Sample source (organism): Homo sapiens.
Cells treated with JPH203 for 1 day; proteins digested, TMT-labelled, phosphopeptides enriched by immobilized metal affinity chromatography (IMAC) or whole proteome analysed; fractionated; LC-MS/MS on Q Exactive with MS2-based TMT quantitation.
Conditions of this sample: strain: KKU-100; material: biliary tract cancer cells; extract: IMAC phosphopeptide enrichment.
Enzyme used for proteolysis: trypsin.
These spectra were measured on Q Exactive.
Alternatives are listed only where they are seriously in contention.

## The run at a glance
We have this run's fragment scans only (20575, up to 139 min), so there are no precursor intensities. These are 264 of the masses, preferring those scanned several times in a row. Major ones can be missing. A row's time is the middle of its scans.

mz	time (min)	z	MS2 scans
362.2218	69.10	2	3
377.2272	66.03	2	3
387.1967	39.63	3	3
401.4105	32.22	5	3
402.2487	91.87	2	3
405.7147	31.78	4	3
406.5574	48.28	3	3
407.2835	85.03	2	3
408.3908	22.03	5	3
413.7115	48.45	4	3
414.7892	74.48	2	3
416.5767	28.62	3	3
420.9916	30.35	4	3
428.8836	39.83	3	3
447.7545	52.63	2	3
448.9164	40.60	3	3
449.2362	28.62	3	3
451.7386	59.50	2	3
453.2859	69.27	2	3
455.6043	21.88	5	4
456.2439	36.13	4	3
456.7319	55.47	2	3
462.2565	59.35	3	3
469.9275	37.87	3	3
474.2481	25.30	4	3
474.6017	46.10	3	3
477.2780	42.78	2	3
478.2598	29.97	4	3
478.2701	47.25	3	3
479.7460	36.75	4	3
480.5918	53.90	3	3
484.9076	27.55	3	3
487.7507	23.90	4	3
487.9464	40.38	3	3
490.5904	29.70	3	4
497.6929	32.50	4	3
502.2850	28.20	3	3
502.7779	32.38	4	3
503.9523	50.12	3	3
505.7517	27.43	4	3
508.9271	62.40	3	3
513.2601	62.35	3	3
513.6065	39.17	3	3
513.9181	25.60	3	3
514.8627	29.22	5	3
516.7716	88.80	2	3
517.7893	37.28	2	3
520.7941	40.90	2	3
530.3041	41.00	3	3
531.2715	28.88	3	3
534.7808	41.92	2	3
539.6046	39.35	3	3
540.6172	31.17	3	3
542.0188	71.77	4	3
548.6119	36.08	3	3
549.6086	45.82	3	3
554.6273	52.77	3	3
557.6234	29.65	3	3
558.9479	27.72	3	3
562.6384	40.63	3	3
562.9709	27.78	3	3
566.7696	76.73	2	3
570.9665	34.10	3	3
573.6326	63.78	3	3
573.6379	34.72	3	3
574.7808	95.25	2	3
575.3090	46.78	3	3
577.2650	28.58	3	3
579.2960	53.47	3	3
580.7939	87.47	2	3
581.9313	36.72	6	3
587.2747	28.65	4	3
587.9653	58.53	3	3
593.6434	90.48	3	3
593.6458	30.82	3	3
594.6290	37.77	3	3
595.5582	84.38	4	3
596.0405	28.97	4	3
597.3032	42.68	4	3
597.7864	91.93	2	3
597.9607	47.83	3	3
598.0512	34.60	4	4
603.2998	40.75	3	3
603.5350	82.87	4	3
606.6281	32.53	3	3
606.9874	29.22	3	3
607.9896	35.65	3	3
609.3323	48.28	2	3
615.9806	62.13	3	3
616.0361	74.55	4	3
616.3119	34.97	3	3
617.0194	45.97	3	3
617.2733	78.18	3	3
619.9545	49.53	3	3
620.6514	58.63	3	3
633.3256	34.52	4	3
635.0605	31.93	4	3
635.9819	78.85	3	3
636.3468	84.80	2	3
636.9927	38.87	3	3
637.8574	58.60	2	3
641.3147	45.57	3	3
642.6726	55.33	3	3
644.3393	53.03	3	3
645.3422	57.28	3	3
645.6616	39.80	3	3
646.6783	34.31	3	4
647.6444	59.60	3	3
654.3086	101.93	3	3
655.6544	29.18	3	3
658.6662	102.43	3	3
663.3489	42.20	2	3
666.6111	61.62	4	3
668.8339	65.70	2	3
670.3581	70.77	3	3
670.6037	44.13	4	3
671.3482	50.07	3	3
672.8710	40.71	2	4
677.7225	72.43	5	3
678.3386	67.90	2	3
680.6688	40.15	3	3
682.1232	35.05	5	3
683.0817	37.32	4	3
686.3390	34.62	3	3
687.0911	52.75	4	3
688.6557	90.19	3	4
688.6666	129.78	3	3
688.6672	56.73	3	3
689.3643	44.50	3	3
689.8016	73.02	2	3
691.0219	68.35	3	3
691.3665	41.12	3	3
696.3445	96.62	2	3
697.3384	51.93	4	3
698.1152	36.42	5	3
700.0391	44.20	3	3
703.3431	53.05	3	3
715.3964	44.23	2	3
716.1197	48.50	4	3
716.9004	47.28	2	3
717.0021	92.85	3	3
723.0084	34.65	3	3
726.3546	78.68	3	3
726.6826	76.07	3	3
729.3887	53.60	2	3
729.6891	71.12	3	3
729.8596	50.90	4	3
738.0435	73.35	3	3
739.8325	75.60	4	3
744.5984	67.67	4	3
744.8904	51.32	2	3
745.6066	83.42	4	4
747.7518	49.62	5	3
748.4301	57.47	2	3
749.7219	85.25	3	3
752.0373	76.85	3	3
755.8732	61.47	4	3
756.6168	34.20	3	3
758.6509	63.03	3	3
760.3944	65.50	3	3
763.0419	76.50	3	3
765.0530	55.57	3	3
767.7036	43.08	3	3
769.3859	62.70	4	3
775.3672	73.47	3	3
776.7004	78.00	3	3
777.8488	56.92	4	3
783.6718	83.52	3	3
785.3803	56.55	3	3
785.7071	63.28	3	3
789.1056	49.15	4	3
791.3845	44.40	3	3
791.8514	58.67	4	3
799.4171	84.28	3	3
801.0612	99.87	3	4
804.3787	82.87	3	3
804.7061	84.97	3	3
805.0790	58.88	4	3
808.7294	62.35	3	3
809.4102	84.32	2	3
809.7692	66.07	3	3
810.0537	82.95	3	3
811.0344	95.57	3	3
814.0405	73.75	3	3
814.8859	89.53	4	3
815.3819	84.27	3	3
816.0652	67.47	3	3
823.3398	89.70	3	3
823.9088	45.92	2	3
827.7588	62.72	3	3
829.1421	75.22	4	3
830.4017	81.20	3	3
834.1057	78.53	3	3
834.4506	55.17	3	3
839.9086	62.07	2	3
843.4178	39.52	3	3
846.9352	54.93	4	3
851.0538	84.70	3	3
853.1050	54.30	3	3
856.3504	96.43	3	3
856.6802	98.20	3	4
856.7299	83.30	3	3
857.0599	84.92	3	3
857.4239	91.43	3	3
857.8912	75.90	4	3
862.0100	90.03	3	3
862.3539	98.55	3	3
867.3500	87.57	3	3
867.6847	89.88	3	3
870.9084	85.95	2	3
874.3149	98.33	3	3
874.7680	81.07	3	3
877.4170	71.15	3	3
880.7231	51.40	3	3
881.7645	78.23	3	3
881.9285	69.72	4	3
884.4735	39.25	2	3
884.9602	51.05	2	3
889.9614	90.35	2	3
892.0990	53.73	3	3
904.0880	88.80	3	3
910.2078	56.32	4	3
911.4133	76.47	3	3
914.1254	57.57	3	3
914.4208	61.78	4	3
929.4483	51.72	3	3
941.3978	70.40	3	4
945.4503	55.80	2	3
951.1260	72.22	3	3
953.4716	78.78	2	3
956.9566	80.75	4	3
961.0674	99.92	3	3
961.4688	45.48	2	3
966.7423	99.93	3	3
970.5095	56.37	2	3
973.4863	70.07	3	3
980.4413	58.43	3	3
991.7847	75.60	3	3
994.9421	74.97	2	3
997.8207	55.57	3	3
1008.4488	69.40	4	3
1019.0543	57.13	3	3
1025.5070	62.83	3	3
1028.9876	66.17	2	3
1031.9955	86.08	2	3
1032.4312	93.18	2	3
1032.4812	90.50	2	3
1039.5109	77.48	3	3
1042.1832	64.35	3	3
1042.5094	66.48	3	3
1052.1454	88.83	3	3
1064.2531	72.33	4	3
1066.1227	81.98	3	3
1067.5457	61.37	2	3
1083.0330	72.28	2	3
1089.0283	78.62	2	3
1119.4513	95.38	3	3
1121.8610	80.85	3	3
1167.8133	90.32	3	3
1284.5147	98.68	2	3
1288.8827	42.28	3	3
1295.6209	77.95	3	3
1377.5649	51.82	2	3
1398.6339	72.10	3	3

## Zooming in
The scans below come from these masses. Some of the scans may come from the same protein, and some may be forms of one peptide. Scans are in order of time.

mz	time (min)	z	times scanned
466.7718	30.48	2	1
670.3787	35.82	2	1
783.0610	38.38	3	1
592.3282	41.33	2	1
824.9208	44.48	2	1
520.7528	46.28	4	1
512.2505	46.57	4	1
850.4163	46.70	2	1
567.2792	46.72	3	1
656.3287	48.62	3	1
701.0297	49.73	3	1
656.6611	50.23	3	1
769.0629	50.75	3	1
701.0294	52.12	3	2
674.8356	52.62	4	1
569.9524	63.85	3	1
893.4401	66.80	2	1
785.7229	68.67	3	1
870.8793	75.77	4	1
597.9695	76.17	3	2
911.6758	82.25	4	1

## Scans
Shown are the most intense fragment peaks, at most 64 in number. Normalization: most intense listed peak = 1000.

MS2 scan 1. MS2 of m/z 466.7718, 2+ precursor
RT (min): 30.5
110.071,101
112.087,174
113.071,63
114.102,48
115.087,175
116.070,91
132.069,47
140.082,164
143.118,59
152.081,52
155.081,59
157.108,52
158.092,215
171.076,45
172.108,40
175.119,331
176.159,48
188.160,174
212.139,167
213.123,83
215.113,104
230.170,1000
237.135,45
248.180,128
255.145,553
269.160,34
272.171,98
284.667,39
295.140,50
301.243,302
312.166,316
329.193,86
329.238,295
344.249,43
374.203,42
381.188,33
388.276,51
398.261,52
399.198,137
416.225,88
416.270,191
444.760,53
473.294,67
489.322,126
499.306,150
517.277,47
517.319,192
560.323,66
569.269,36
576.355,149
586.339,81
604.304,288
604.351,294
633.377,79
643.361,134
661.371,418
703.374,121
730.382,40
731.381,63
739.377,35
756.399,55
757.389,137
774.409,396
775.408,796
Interpreted peaks: 112.087 immonium R-NH3, 155.081 int GP, 157.108 y1-H2O, 158.092 y1-NH3, 175.119 y1, 230.170 intact tag, 255.145 y2-NH3, 272.171 y2, 301.243 a1, 312.166 y3-NH3, 329.193 y3, 329.238 b1, 388.276 a2, 398.261 b2-H2O, 399.198 y4-NH3, 416.225 y4, 416.270 b2, 489.322 a3, 499.306 b3-H2O, 517.277 y5, 517.319 b3, 576.355 a4, 586.339 b4-H2O, 604.304 y6, 604.351 b4, 633.377 a5, 643.361 b5-H2O, 661.371 b5
Proposed sequence: [TMT6plex]-VSTSGPR
ID confidence: almost certain, 99%
From: Keratin, type II cytoskeletal 8 (KRT8, P05787) (or a close relative)

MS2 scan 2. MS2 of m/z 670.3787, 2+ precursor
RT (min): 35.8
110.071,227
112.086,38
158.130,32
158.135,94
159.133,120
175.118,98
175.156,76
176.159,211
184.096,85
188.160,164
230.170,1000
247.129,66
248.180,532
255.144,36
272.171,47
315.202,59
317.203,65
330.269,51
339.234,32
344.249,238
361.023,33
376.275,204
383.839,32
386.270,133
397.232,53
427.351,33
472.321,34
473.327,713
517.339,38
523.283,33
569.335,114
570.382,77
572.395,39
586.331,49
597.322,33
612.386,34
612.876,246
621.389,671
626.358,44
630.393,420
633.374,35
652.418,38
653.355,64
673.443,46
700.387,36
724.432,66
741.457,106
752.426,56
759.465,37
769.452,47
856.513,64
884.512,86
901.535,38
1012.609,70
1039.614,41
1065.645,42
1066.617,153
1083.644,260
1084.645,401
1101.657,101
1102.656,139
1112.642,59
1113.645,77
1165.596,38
Interpreted peaks: 112.086 immonium R-NH3, 230.170 intact tag, 376.275 y1, 386.270 b1, 472.321 a3, 473.327 y2, 569.335 b4-H3PO4, 572.395 y3, 621.389 precursor-H3PO4 2+, 673.443 y4, 769.452 b6-H3PO4, 856.513 y7-H3PO4
Proposed sequence: [TMT6plex]-RGGS[Phospho]TVPK[TMT6plex]
ID confidence: almost certain, 98%
From: Zinc transporter SLC39A7 (SLC39A7, Q92504)

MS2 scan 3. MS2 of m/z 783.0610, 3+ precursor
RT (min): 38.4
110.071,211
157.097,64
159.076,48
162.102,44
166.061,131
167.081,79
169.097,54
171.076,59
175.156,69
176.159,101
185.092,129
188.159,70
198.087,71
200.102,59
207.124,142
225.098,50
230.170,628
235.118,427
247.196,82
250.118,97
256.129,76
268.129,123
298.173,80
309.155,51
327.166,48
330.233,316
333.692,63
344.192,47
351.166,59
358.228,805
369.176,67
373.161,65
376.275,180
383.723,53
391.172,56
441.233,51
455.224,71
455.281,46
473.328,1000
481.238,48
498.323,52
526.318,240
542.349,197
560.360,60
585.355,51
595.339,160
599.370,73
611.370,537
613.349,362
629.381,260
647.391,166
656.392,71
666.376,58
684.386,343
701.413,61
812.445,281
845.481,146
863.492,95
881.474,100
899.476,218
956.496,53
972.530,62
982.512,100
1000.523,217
Interpreted peaks: 110.071 immonium H, 157.097 int PS-CO, 159.076 int AS, 167.081 int PS-H2O, 169.097 int PA, 185.092 int PS, 200.102 int AQ, 207.124 int PH-CO, 225.098 int HS, 230.170 intact tag, 235.118 int PH, 256.129 int PAS, 327.166 int PASA, 330.233 a1, 358.228 b1, 376.275 y1, 383.723 y5-H3PO4 2+, 455.224 int PASAQ, 455.281 b2, 473.328 y2, 481.238 y6 2+, 498.323 a3, 526.318 b3, 542.349 y3-H3PO4, 585.355 a4, 595.339 b4-H2O, 613.349 b4, 629.381 y4-H3PO4, 656.392 a5, 666.376 b5-H2O, 684.386 b5, 812.445 b6, 863.492 y6-H3PO4, 881.474 b7-H2O, 899.476 b7, 972.530 a8, 982.512 b8-H2O, 1000.523 b8
Proposed sequence: [TMT6plex]-QPASAQSTPSTTPHSS[Phospho]PK[TMT6plex]
ID confidence: about even, 55%
Next best: [TMT6plex]-QPASAQSTPSTTPHS[Phospho]SPK[TMT6plex], less likely, 35%; [TMT6plex]-QPASAQSTPSTT[Phospho]PHSSPK[TMT6plex], less likely, 5%
Positional isomers that this scan does not fully resolve.
From: Putative monooxygenase p33MONOX (KIAA1191, Q96A73)

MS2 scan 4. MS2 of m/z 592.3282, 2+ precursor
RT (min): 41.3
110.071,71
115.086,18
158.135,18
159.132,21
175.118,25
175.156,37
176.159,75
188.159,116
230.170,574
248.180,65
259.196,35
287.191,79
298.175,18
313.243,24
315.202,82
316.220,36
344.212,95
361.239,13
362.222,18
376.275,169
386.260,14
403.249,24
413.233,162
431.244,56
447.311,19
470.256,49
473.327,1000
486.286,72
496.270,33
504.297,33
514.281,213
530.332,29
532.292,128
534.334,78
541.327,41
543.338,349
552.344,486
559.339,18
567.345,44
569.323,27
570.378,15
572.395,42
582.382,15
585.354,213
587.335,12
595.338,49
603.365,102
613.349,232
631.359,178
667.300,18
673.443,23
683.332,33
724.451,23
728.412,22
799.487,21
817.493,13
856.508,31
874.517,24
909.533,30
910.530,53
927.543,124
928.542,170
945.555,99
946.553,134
Relative to scan 2, this peptide measures about 156.10 Da lighter. Shared peaks include that scan's y1, y2, y3 and y4.
Interpreted peaks: 230.170 intact tag, 259.196 a1, 287.191 b1, 298.175 int TVP, 316.220 a2, 344.212 b2, 376.275 y1, 413.233 b3-H3PO4, 473.327 y2, 514.281 b4-H3PO4, 543.338 precursor-H3PO4 2+, 572.395 y3, 613.349 b5-H3PO4, 673.443 y4, 799.487 y6-H3PO4
Proposed sequence: [TMT6plex]-GGS[Phospho]TVPK[TMT6plex]
ID confidence: more likely than not, 75%
Next best: [TMT6plex]-GGST[Phospho]VPK[TMT6plex], less likely, 25%
Positional isomers that this scan does not fully resolve.
From: Zinc transporter SLC39A7 (SLC39A7, Q92504)

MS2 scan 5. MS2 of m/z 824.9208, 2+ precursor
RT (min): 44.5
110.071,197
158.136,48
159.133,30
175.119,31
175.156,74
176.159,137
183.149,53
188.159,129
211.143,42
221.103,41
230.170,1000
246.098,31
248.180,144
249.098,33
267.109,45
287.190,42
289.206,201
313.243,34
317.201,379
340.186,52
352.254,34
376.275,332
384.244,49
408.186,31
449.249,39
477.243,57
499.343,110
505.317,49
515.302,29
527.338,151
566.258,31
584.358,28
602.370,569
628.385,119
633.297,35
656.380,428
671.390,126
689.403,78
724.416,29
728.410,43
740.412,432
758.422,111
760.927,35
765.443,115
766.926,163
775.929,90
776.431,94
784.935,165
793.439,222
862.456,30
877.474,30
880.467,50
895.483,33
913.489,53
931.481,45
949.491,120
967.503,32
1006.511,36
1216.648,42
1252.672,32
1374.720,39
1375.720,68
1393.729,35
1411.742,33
Interpreted peaks: 110.071 immonium H, 183.149 int PL-CO, 211.143 int PL, 230.170 intact tag, 249.098 int EH-H2O, 267.109 int EH, 289.206 a1, 317.201 b1, 340.186 int PLE, 376.275 y1, 477.243 int PLEH, 499.343 a3, 505.317 y2, 527.338 b3, 584.358 y3-H2O, 602.370 y3, 628.385 a4, 656.380 b4, 671.390 y4-H3PO4, 758.422 y5-H3PO4, 765.443 a5, 775.929 precursor-H3PO4 2+, 776.431 precursor-H3PO4 2+ isotope, 793.439 b5, 862.456 b6-H2O, 880.467 b6, 895.483 y6-H3PO4, 949.491 b7-H3PO4
Proposed sequence: [TMT6plex]-SPLEHSS[Phospho]PEK[TMT6plex]
ID confidence: highly likely, 95%
From: Unconventional myosin-IXb (MYO9B, Q13459)

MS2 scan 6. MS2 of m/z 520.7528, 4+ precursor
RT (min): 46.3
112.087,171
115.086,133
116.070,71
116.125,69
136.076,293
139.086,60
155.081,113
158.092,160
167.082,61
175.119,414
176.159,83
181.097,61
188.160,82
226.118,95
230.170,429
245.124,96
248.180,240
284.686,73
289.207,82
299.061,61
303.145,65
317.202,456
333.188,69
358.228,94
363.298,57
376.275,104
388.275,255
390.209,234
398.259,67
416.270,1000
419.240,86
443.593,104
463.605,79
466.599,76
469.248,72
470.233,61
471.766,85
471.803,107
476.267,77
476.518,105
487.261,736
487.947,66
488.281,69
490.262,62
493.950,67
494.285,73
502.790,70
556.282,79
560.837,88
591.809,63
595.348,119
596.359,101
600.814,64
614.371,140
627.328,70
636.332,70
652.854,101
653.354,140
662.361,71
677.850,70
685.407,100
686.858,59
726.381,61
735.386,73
Interpreted peaks: 112.087 immonium R-NH3, 136.076 immonium Y, 155.081 int PG, 158.092 y1-NH3, 175.119 y1, 226.118 int PGA, 230.170 intact tag, 245.124 y2-NH3, 289.207 a1, 317.202 b1, 333.188 y3, 388.275 a2, 390.209 y4, 398.259 b2-H2O, 416.270 b2, 419.240 int YRV, 469.248 y5-H2O, 470.233 y5-NH3, 487.261 y5, 502.790 b7 2+, 556.282 y6-H3PO4, 596.359 b4-H2O, 614.371 b4, 685.407 b5
Proposed sequence: [TMT6plex]-SVPTAYRVS[Phospho]RS[Phospho]PGASR
ID confidence: more likely than not, 70%
Next best: [TMT6plex]-SVPTAY[Phospho]RVSRS[Phospho]PGASR, less likely, 25%
Positional isomers that this scan does not fully resolve.
From: Splicing factor, suppressor of white-apricot homolog (SFSWAP, Q12872)

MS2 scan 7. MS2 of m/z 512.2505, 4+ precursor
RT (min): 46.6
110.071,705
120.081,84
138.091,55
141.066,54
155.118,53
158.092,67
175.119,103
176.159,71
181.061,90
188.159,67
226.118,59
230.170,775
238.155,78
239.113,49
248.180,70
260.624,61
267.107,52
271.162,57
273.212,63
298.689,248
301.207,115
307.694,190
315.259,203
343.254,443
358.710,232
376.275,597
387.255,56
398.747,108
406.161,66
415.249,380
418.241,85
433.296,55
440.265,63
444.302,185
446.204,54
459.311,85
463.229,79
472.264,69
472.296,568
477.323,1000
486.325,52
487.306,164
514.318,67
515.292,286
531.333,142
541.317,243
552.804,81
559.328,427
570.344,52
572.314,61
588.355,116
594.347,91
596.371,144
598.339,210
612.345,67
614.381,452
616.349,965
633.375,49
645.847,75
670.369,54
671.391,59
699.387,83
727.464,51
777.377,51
Interpreted peaks: 110.071 immonium H, 230.170 intact tag, 239.113 int HT, 298.689 y3-H2O 2+, 307.694 y3 2+, 315.259 a1, 343.254 b1, 376.275 y1, 398.747 y5-H3PO4 2+, 444.302 a2, 459.311 y2-H2O, 472.264 y6-H3PO4 2+, 472.296 b2, 477.323 y2, 531.333 a3, 541.317 b3-H2O, 559.328 b3, 588.355 a4, 596.371 y3-H2O, 598.339 b4-H2O, 614.381 y3, 616.349 b4, 699.387 b5-CH4SO, 727.464 y4
Proposed sequence: [TMT6plex]-LESGM[Oxidation]QNM[Oxidation]S[Phospho]IHTK[TMT6plex]
ID confidence: almost certain, 99%
From: Keratin, type II cytoskeletal 8 (KRT8, P05787) (or a close relative)

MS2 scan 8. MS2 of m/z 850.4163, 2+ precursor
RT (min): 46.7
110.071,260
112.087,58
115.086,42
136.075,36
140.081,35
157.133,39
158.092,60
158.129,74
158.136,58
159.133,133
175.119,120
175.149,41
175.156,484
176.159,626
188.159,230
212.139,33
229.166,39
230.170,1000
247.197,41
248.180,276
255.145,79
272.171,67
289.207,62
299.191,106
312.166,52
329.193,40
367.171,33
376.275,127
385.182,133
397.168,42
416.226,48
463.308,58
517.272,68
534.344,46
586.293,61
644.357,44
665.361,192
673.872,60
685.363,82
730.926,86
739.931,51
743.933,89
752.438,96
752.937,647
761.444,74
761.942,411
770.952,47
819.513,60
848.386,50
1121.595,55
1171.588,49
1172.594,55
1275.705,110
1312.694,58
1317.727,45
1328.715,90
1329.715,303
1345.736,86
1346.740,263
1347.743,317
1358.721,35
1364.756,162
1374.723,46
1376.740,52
Against scan 1, the neutral mass is about 767.29 Da heavier. Shared peaks include scan 1's y1, y2, y3, y4 and y5.
Interpreted peaks: 112.087 immonium R-NH3, 136.075 immonium Y, 158.092 y1-NH3, 175.119 y1, 230.170 intact tag, 255.145 y2-NH3, 272.171 y2, 312.166 y3-NH3, 329.193 y3, 397.168 b1, 416.226 y4, 517.272 y5, 586.293 y6-H3PO4, 685.363 y7-H3PO4, 819.513 b3-H3PO4
Proposed sequence: [TMT6plex]-S[Phospho]YK[TMT6plex]VS[Phospho]TSGPR
ID confidence: highly likely, 85%
From: Keratin, type II cytoskeletal 8 (KRT8, P05787) (or a close relative)

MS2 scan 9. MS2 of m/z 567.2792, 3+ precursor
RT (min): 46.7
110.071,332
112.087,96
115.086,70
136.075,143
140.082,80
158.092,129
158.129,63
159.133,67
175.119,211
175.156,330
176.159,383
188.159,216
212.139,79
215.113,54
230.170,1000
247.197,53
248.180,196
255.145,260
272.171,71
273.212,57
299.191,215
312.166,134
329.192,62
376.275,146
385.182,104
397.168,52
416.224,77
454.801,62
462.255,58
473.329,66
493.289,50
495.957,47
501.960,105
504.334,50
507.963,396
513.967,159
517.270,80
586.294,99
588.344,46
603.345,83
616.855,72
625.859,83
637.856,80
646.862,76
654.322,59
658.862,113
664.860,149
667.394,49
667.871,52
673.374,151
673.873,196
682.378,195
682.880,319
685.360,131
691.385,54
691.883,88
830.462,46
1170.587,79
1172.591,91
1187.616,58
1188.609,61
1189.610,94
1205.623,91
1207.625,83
The same neutral mass as scan 8, at another charge and at about the same time. Recurring here: scan 8's b1, y1, y2, y3, y4 and y5.
Interpreted peaks: 112.087 immonium R-NH3, 136.075 immonium Y, 158.092 y1-NH3, 175.119 y1, 230.170 intact tag, 255.145 y2-NH3, 272.171 y2, 312.166 y3-NH3, 329.192 y3, 397.168 b1, 416.224 y4, 462.255 b2-H3PO4, 517.270 y5, 586.294 y6-H3PO4, 603.345 y9-H3PO4 2+, 685.360 y7-H3PO4
Proposed sequence: [TMT6plex]-S[Phospho]YK[TMT6plex]VS[Phospho]TSGPR
ID confidence: highly likely, 95%
From: Keratin, type II cytoskeletal 8 (KRT8, P05787) (or a close relative)

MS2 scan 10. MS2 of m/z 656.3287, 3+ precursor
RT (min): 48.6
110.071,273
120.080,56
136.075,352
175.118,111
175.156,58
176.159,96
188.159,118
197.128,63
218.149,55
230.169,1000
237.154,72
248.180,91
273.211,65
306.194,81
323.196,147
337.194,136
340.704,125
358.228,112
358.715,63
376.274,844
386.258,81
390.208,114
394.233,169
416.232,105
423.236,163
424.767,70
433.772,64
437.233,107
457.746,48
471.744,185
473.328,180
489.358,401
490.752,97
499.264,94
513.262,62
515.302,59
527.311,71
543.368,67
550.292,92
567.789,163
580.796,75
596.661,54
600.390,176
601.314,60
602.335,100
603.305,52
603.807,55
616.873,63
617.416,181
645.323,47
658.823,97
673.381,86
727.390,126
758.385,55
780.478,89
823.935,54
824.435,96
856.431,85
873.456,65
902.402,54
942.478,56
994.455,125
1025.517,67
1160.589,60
Interpreted peaks: 136.075 immonium Y, 230.169 intact tag, 237.154 b2 2+, 337.194 b4 2+, 376.274 y1, 437.233 b6 2+, 471.744 b7-H3PO4 2+, 489.358 y2, 527.311 b3-NH3, 600.390 y3-NH3, 617.416 y3, 673.381 b4, 727.390 b5-NH3, 780.478 y4, 856.431 b6-NH3, 873.456 b6, 942.478 b7-H3PO4
Proposed sequence: [TMT6plex]-SRAEAES[Phospho]M[Oxidation]YQIK[TMT6plex]
ID confidence: almost certain, 99%
From: Keratin, type II cytoskeletal 8 (KRT8, P05787) (or a close relative)

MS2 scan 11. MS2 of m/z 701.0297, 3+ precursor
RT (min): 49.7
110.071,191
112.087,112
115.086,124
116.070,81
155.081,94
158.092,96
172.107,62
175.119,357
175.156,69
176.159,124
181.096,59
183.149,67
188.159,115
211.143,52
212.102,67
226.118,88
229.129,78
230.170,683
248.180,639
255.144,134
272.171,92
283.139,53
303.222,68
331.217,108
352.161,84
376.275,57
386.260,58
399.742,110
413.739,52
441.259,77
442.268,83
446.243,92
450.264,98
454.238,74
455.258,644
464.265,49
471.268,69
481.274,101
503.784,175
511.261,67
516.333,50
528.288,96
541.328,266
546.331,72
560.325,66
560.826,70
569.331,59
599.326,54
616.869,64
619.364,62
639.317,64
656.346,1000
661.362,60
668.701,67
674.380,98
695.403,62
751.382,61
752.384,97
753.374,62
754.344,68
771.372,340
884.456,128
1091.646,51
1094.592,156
Interpreted peaks: 112.087 immonium R-NH3, 155.081 int PG, 158.092 y1-NH3, 175.119 y1, 183.149 int PL-CO, 211.143 int PL, 212.102 int PGG, 226.118 int AGP, 229.129 y2-NH3, 230.170 intact tag, 283.139 int GAGP, 303.222 a1, 331.217 b1, 413.739 b7 2+, 454.238 y5-NH3, 455.258 b8-H3PO4 2+, 471.268 y5, 503.784 b9-H3PO4 2+, 511.261 y6-NH3, 528.288 y6, 541.328 b3-NH3, 560.325 b10-H3PO4 2+, 560.826 b10-H3PO4 2+ isotope, 599.326 y7, 616.869 b11-H3PO4 2+, 639.317 y8-NH3, 656.346 y8, 674.380 b12-H3PO4 2+, 695.403 b5-NH3, 754.344 y9-NH3, 771.372 y9, 884.456 y10, 1094.592 y12
Proposed sequence: [TMT6plex]-TARPGGGT[Phospho]PLLN[Deamidated]GAGPGAAR
ID confidence: highly likely, 90%
From: H(+)/Cl(-) exchange transporter 7 (CLCN7, P51798)

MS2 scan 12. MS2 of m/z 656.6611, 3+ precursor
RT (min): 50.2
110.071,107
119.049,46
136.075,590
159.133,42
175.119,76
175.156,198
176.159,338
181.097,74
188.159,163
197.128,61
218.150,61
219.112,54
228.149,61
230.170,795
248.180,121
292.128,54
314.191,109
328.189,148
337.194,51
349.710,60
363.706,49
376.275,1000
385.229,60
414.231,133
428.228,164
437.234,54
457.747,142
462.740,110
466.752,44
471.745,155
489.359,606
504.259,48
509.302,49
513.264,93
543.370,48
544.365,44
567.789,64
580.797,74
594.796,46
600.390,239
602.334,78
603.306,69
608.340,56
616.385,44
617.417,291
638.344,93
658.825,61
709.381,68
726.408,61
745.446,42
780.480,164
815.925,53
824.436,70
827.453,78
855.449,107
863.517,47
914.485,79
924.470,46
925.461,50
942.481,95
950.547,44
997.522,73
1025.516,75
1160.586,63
Interpreted peaks: 136.075 immonium Y, 228.149 b2-H3PO4 2+, 230.170 intact tag, 292.128 int YQ, 328.189 b4-H3PO4 2+, 363.706 b5-H3PO4 2+, 376.275 y1, 428.228 b6-H3PO4 2+, 471.745 b7-H3PO4 2+, 489.359 y2, 600.390 y3-NH3, 617.417 y3, 726.408 b5-H3PO4, 780.480 y4, 855.449 b6-H3PO4, 863.517 y5-CH4SO, 942.481 b7-H3PO4, 950.547 y6-CH4SO, 997.522 y6-NH3
Proposed sequence: [TMT6plex]-S[Phospho]RAEAESM[Oxidation]YQIK[TMT6plex] at M+1
ID confidence: more likely than not, 75%
From: Keratin, type II cytoskeletal 8 (KRT8, P05787) (or a close relative), if the peptide is right

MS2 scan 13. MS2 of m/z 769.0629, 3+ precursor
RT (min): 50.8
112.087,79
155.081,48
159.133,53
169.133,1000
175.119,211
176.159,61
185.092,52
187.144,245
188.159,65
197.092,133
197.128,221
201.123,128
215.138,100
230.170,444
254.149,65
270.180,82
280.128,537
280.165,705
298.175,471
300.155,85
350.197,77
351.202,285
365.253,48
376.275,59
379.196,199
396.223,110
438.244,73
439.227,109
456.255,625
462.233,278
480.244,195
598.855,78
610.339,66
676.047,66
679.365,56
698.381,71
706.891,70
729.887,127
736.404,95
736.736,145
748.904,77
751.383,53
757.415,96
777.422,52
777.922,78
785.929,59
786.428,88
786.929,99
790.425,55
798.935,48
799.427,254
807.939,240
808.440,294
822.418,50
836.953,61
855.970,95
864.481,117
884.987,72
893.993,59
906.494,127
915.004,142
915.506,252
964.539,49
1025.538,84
Interpreted peaks: no assignments
Proposed sequence: none found

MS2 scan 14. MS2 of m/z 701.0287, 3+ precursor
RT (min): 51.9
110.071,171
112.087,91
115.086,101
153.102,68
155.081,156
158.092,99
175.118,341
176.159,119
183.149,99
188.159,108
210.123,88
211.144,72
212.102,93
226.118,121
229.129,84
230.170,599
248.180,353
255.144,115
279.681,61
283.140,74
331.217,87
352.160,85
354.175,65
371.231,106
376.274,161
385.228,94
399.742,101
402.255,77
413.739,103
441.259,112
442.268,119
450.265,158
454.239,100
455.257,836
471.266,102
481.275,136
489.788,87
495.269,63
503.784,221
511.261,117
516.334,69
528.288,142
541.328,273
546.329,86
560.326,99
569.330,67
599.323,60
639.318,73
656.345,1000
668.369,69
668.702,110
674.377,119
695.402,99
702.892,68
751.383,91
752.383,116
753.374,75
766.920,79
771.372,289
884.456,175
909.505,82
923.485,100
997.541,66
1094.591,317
Same precursor as scan 11, but 2 min later. Recurring here: that scan's y1, y5, y6, y7, y8, y9, y10 and y12.
Interpreted peaks: 112.087 immonium R-NH3, 155.081 int PG, 158.092 y1-NH3, 175.118 y1, 183.149 int PL-CO, 211.144 int PL, 212.102 int PGG, 226.118 int AGP, 229.129 y2-NH3, 230.170 intact tag, 279.681 b3 2+, 283.140 int GAGP, 331.217 b1, 385.228 b6 2+, 402.255 b2, 413.739 b7 2+, 454.239 y5-NH3, 455.257 b8-H3PO4 2+, 471.266 y5, 503.784 b9-H3PO4 2+, 511.261 y6-NH3, 528.288 y6, 541.328 b3-NH3, 560.326 b10-H3PO4 2+, 599.323 y7, 639.318 y8-NH3, 656.345 y8, 668.369 precursor-H3PO4 3+, 668.702 precursor-H3PO4 3+ isotope, 674.377 b12-H3PO4 2+, 695.402 b5-NH3, 702.892 b13-H3PO4 2+, 766.920 b15-H3PO4 2+, 771.372 y9, 884.456 y10, 909.505 b8-H3PO4, 997.541 y11, 1094.591 y12
Proposed sequence: [TMT6plex]-TARPGGGT[Phospho]PLLN[Deamidated]GAGPGAAR
ID confidence: highly likely, 90%
From: H(+)/Cl(-) exchange transporter 7 (CLCN7, P51798)

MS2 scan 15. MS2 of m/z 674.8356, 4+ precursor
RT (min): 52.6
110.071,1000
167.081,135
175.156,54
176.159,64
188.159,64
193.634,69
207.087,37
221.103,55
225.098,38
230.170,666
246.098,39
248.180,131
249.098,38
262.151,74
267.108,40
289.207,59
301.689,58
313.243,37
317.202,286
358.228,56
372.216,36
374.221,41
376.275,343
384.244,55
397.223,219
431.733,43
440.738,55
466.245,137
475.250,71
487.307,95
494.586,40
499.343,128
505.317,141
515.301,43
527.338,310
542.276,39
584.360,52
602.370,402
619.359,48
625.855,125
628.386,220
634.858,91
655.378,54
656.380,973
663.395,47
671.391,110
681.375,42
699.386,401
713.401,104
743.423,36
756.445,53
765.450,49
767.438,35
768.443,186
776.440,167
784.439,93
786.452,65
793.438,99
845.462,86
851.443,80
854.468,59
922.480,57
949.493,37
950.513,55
Compared with scan 5, the neutral mass is about 1047.49 Da heavier. Recurring here: that scan's b1, b3, b4, b5, y1, y2 and y3.
Interpreted peaks: 110.071 immonium H, 207.087 int HS-H2O, 225.098 int HS, 230.170 intact tag, 249.098 int EH-H2O, 267.108 int EH, 289.207 a1, 301.689 y3 2+, 317.202 b1, 376.275 y1, 397.223 b5 2+, 431.733 b6-H2O 2+, 440.738 b6 2+, 487.307 y2-H2O, 499.343 a3, 505.317 y2, 527.338 b3, 584.360 y3-H2O, 602.370 y3, 628.386 a4, 656.380 b4, 663.395 y8-H3PO4 2+, 671.391 y4-H3PO4, 713.401 int PEK[TMT6plex]E, 765.450 a5, 768.443 y5-H3PO4, 776.440 y10-H3PO4 2+, 784.439 int PEK[TMT6plex]EA, 793.438 b5, 949.493 b7-H3PO4
Proposed sequence: [TMT6plex]-SPLEHSS[Phospho]PEK[TMT6plex]EAPS[Phospho]PEK[TMT6plex]
ID confidence: more likely than not, 75%
Next best: [TMT6plex]-SPLEHS[Phospho]SPEK[TMT6plex]EAPS[Phospho]PEK[TMT6plex], less likely, 25%
Positional isomers that this scan does not fully resolve.
From: Unconventional myosin-IXb (MYO9B, Q13459)

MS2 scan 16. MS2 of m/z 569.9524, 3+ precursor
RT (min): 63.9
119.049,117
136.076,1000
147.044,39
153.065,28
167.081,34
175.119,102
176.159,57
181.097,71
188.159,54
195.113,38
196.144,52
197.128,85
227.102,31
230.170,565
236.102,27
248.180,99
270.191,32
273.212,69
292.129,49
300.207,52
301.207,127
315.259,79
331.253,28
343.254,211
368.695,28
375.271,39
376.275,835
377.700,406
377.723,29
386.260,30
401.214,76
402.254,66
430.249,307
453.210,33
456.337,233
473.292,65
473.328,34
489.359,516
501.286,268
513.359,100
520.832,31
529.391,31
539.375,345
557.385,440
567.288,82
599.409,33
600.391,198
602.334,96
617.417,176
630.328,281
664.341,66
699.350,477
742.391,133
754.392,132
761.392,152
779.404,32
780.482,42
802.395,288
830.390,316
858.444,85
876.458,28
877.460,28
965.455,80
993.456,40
Compared with scan 10, this peptide measures about 259.13 Da lighter. Shared peaks include scan 10's y1, y2, y3 and y4.
Interpreted peaks: 136.076 immonium Y, 230.170 intact tag, 273.212 a1, 292.129 int YQ, 301.207 b1, 376.275 y1, 402.254 a2, 430.249 b2, 473.292 a3, 489.359 y2, 501.286 b3, 599.409 y3-H2O, 600.391 y3-NH3, 602.334 a4, 617.417 y3, 630.328 b4, 699.350 b5-H3PO4, 780.482 y4, 830.390 b6-H3PO4, 993.456 b7-H3PO4
Proposed sequence: [TMT6plex]-AEAES[Phospho]MYQIK[TMT6plex]
ID confidence: almost certain, 99%
From: Keratin, type II cytoskeletal 8 (KRT8, P05787) (or a close relative)

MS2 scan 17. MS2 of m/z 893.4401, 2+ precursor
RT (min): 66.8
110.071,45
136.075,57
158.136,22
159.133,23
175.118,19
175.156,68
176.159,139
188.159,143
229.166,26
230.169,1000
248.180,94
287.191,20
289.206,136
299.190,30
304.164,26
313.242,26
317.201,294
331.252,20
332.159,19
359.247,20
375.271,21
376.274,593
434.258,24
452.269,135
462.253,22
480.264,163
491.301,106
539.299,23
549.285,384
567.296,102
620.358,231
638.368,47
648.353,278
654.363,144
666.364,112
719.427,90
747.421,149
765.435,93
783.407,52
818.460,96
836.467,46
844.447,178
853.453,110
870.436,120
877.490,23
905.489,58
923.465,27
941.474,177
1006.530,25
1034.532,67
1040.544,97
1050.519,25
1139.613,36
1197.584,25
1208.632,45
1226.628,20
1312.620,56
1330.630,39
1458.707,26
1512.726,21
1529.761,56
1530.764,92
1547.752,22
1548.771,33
Interpreted peaks: 136.075 immonium Y, 230.169 intact tag, 289.206 a1, 317.201 b1, 359.247 y1-NH3, 376.274 y1, 452.269 a2, 462.253 b2-H2O, 480.264 b2, 491.301 y2, 549.285 b3-H3PO4, 648.353 b4-H3PO4, 654.363 y3, 747.421 b5-H3PO4, 783.407 y4, 818.460 b6-H3PO4, 844.447 precursor-H3PO4 2+, 870.436 y5, 905.489 b7-H3PO4, 923.465 y6-H2O, 941.474 y6, 1034.532 b8-H3PO4, 1040.544 y7, 1139.613 y8, 1197.584 b9-H3PO4, 1208.632 y9-H3PO4, 1312.620 b10-H3PO4
Proposed sequence: [TMT6plex]-SYS[Phospho]VVASEYDK[TMT6plex]
ID confidence: almost certain, 99%
From: E3 ubiquitin-protein ligase MYCBP2 (MYCBP2, O75592)

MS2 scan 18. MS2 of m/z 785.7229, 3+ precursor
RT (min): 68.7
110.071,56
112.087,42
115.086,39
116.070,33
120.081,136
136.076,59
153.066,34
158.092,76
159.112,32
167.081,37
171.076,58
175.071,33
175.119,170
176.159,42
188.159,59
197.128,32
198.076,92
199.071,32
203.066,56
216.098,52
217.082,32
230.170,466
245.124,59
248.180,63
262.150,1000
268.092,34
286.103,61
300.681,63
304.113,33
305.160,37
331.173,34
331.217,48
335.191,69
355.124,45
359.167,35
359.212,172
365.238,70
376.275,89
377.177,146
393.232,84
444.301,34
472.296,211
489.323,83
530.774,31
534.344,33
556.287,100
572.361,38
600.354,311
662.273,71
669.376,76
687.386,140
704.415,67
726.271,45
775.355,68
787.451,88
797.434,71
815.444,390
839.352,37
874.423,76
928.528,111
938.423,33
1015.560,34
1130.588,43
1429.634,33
Interpreted peaks: 112.087 immonium R-NH3, 158.092 y1-NH3, 175.071 int SD-CO, 175.119 y1, 199.071 int DT-H2O, 203.066 int SD, 216.098 int QS, 217.082 int DT, 230.170 intact tag, 245.124 y2-NH3, 262.150 y2, 286.103 int SDT-H2O, 304.113 int SDT, 331.217 a1, 355.124 y6-NH3 2+, 359.167 y3-H2O, 359.212 b1, 377.177 y3, 444.301 a2, 472.296 b2, 572.361 a3, 600.354 b3, 662.273 y6-CH4SO, 669.376 b4-H2O, 687.386 b4, 726.271 y6, 775.355 y7-CH4SO, 787.451 a5, 797.434 b5-H2O, 815.444 b5, 839.352 y7, 874.423 y8-CH4SO, 928.528 b6, 938.423 y8, 1015.560 b7, 1130.588 b8
Proposed sequence: [TMT6plex]-ELQSQISDTSVVLSM[Oxidation]DN[Deamidated]SR
ID confidence: almost certain, 99%
From: Keratin, type II cytoskeletal 8 (KRT8, P05787) (or a close relative)

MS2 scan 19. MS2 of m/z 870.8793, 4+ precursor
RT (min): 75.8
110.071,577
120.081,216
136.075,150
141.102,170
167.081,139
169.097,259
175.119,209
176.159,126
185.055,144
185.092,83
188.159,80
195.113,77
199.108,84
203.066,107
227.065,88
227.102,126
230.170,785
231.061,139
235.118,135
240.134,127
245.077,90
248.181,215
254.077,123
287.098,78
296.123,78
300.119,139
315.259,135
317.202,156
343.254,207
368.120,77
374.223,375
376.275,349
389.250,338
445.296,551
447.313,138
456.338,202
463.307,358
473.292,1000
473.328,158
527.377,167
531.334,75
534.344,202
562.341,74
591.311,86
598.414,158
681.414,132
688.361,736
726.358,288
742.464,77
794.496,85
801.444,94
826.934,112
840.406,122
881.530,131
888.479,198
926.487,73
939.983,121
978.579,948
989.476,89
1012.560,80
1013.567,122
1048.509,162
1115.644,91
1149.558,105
Interpreted peaks: 110.071 immonium H, 120.081 immonium F, 136.075 immonium Y, 167.081 int PS-H2O, 185.092 int PS, 203.066 int DD-CO, 227.065 int ED-H2O, 230.170 intact tag, 231.061 int DD, 235.118 int HP, 245.077 int ED, 287.098 int DGN, 317.202 b1, 374.223 b2, 376.275 y1, 445.296 a3, 463.307 y2, 473.292 b3, 534.344 y3, 681.414 y4, 794.496 y5, 881.530 y6, 978.579 y7, 1115.644 y8
Proposed sequence: [TMT6plex]-SGVSS[Phospho]DNEDDDDEEDGNYLHPSLFASK[TMT6plex]
ID confidence: about even, 45%
Next best: [TMT6plex]-SGVS[Phospho]SDNEDDDDEEDGNYLHPSLFASK[TMT6plex], about even, 40%; [TMT6plex]-SGVSSDNEDDDDEEDGNY[Phospho]LHPSLFASK[TMT6plex], less likely, 5%
Positional isomers that this scan does not fully resolve.
From: Splicing factor, suppressor of white-apricot homolog (SFSWAP, Q12872)

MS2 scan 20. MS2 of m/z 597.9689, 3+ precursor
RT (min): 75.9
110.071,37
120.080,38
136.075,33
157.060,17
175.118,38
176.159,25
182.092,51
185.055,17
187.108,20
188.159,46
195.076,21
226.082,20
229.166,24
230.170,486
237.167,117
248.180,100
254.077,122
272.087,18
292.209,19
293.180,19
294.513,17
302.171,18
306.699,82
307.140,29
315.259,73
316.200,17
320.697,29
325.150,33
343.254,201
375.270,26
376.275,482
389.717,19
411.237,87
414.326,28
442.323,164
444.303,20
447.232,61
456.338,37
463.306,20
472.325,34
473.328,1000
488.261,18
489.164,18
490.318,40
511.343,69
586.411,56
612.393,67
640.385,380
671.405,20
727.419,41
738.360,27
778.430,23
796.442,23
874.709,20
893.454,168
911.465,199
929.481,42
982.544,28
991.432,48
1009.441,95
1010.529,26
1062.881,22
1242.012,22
Interpreted peaks: 230.170 intact tag, 237.167 y2 2+, 315.259 a1, 343.254 b1, 376.275 y1, 414.326 a2, 442.323 b2, 473.328 y2, 511.343 b3-H3PO4, 586.411 y3, 640.385 b4-H3PO4, 727.419 b5-H3PO4, 738.360 b4, 1009.441 b7-H3PO4
Proposed sequence: [TMT6plex]-LVS[Phospho]ESS[Phospho]DVLPK[TMT6plex]
ID confidence: highly likely, 95%
From: Keratin, type II cytoskeletal 8 (KRT8, P05787) (or a close relative)

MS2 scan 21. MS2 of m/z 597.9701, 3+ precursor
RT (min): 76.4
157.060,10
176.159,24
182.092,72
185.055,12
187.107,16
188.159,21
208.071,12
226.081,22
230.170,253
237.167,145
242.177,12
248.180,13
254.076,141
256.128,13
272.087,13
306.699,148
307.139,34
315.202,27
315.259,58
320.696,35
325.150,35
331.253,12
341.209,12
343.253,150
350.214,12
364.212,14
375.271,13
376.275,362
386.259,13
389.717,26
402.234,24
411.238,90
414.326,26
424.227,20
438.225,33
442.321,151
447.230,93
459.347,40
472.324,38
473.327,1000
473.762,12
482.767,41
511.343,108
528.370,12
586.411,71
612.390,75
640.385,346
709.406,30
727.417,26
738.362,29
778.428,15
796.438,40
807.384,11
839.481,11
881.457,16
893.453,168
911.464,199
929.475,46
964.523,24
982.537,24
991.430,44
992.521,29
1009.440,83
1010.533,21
The same precursor as scan 20. Shared peaks include that scan's b1, b2, b4, y1, y2, y2 2+ and y3.
Interpreted peaks: 230.170 intact tag, 237.167 y2 2+, 315.259 a1, 343.253 b1, 376.275 y1, 414.326 a2, 442.321 b2, 473.327 y2, 511.343 b3-H3PO4, 586.411 y3, 640.385 b4-H3PO4, 727.417 b5-H3PO4, 738.362 b4, 807.384 b5-H2O, 1009.440 b7-H3PO4
Proposed sequence: [TMT6plex]-LVS[Phospho]ESS[Phospho]DVLPK[TMT6plex]
ID confidence: highly likely, 95%
From: Keratin, type II cytoskeletal 8 (KRT8, P05787) (or a close relative)

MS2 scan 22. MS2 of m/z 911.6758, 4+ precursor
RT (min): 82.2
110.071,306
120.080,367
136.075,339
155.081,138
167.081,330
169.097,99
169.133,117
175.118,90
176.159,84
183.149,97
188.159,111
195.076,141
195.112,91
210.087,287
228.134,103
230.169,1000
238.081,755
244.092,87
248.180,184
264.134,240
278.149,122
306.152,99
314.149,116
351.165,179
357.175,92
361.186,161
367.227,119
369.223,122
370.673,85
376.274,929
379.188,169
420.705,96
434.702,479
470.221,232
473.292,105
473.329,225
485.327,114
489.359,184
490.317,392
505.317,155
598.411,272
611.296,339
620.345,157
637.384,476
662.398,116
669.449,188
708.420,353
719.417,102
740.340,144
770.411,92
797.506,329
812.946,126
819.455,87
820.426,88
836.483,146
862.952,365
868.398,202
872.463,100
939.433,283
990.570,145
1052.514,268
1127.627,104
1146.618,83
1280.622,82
Interpreted peaks: 110.071 immonium H, 120.080 immonium F, 230.169 intact tag, 306.152 b3 2+, 357.175 int LDQ, 367.227 b1, 370.673 b4 2+, 376.274 y1, 434.702 b5 2+, 470.221 b6 2+, 473.292 y2-NH3, 490.317 y2, 611.296 b3, 637.384 y3, 708.420 y4, 740.340 b4, 819.455 y5-NH3, 836.483 y5, 868.398 b5, 939.433 b6, 1052.514 b7, 1280.622 b9
Proposed sequence: [TMT6plex]-HEDEQALLDQNSQT[Phospho]PPPS[Phospho]PFSVQAFNK[TMT6plex] at M+1
ID confidence: less likely, 30%
Next best: [TMT6plex]-HEDEQALLDQNS[Phospho]QT[Phospho]PPPSPFSVQAFNK[TMT6plex] at M+1, less likely, 15%; [TMT6plex]-HEDEQALLDQNSQT[Phospho]PPPSPFS[Phospho]VQAFNK[TMT6plex] at M+1, less likely, 10%; [TMT6plex]-HEDEQALLDQNS[Phospho]QTPPPS[Phospho]PFSVQAFNK[TMT6plex] at M+1, less likely, 10%
Positional isomers that this scan does not fully resolve.
From: E3 ubiquitin-protein ligase MYCBP2 (MYCBP2, O75592), if the peptide is right

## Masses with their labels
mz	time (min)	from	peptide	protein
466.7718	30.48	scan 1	[TMT6plex]-VSTSGPR	KRT8 (or a close relative)
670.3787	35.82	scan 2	[TMT6plex]-RGGS[Phospho]TVPK[TMT6plex]	SLC39A7
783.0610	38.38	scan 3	[TMT6plex]-QPASAQSTPSTTPHSS[Phospho]PK[TMT6plex] (site uncertain)	KIAA1191
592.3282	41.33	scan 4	[TMT6plex]-GGS[Phospho]TVPK[TMT6plex] (site uncertain)	SLC39A7
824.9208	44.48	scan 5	[TMT6plex]-SPLEHSS[Phospho]PEK[TMT6plex]	MYO9B
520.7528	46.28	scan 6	[TMT6plex]-SVPTAYRVS[Phospho]RS[Phospho]PGASR (site uncertain)	SFSWAP
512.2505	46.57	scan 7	[TMT6plex]-LESGM[Oxidation]QNM[Oxidation]S[Phospho]IHTK[TMT6plex]	KRT8 (or a close relative)
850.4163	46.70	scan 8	[TMT6plex]-S[Phospho]YK[TMT6plex]VS[Phospho]TSGPR	KRT8 (or a close relative)
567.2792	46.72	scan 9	[TMT6plex]-S[Phospho]YK[TMT6plex]VS[Phospho]TSGPR	KRT8 (or a close relative)
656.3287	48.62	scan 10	[TMT6plex]-SRAEAES[Phospho]M[Oxidation]YQIK[TMT6plex]	KRT8 (or a close relative)
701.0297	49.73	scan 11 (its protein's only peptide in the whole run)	[TMT6plex]-TARPGGGT[Phospho]PLLN[Deamidated]GAGPGAAR	CLCN7 (rests on one peptide)
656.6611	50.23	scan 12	[TMT6plex]-S[Phospho]RAEAESM[Oxidation]YQIK[TMT6plex] at M+1 (uncertain)	KRT8 (or a close relative), if the peptide is right
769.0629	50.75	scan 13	unknown	-
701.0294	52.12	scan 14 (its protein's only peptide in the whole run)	[TMT6plex]-TARPGGGT[Phospho]PLLN[Deamidated]GAGPGAAR	CLCN7 (rests on one peptide)
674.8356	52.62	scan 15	[TMT6plex]-SPLEHSS[Phospho]PEK[TMT6plex]EAPS[Phospho]PEK[TMT6plex] (site uncertain)	MYO9B
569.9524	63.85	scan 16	[TMT6plex]-AEAES[Phospho]MYQIK[TMT6plex]	KRT8 (or a close relative)
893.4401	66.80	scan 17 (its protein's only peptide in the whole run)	[TMT6plex]-SYS[Phospho]VVASEYDK[TMT6plex]	MYCBP2 (rests on one peptide)
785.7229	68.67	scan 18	[TMT6plex]-ELQSQISDTSVVLSM[Oxidation]DN[Deamidated]SR	KRT8 (or a close relative)
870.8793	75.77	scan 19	[TMT6plex]-SGVSS[Phospho]DNEDDDDEEDGNYLHPSLFASK[TMT6plex] (site uncertain)	SFSWAP
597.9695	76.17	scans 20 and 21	[TMT6plex]-LVS[Phospho]ESS[Phospho]DVLPK[TMT6plex]	KRT8 (or a close relative)
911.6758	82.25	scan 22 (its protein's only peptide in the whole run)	[TMT6plex]-HEDEQALLDQNSQT[Phospho]PPPS[Phospho]PFSVQAFNK[TMT6plex] at M+1 (only a guess)	MYCBP2, if the peptide is right (rests on one peptide)

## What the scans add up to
- Scans 1, 7, 8, 9, 10, 16, 18, 20 and 21: 7 peptides of Keratin, type II cytoskeletal 8 (KRT8, P05787). These scans cover residues 9-18, 234-252, 274-285, 402-414 and 473-483 of its 483 residues. 1 of the peptides could also come from a close relative. Scan 12 may belong here too.
- Scans 2 and 4: 2 peptides of Zinc transporter SLC39A7 (SLC39A7, Q92504). These scans cover residues 290-297 of its 469 residues.
- Scans 5 and 15: 2 peptides of Unconventional myosin-IXb (MYO9B, Q13459). These scans cover residues 1109-1125 of its 2157 residues.
- Scans 6 and 19: 2 peptides of Splicing factor, suppressor of white-apricot homolog (SFSWAP, Q12872). These scans cover residues 279-305 and 824-839 of its 951 residues.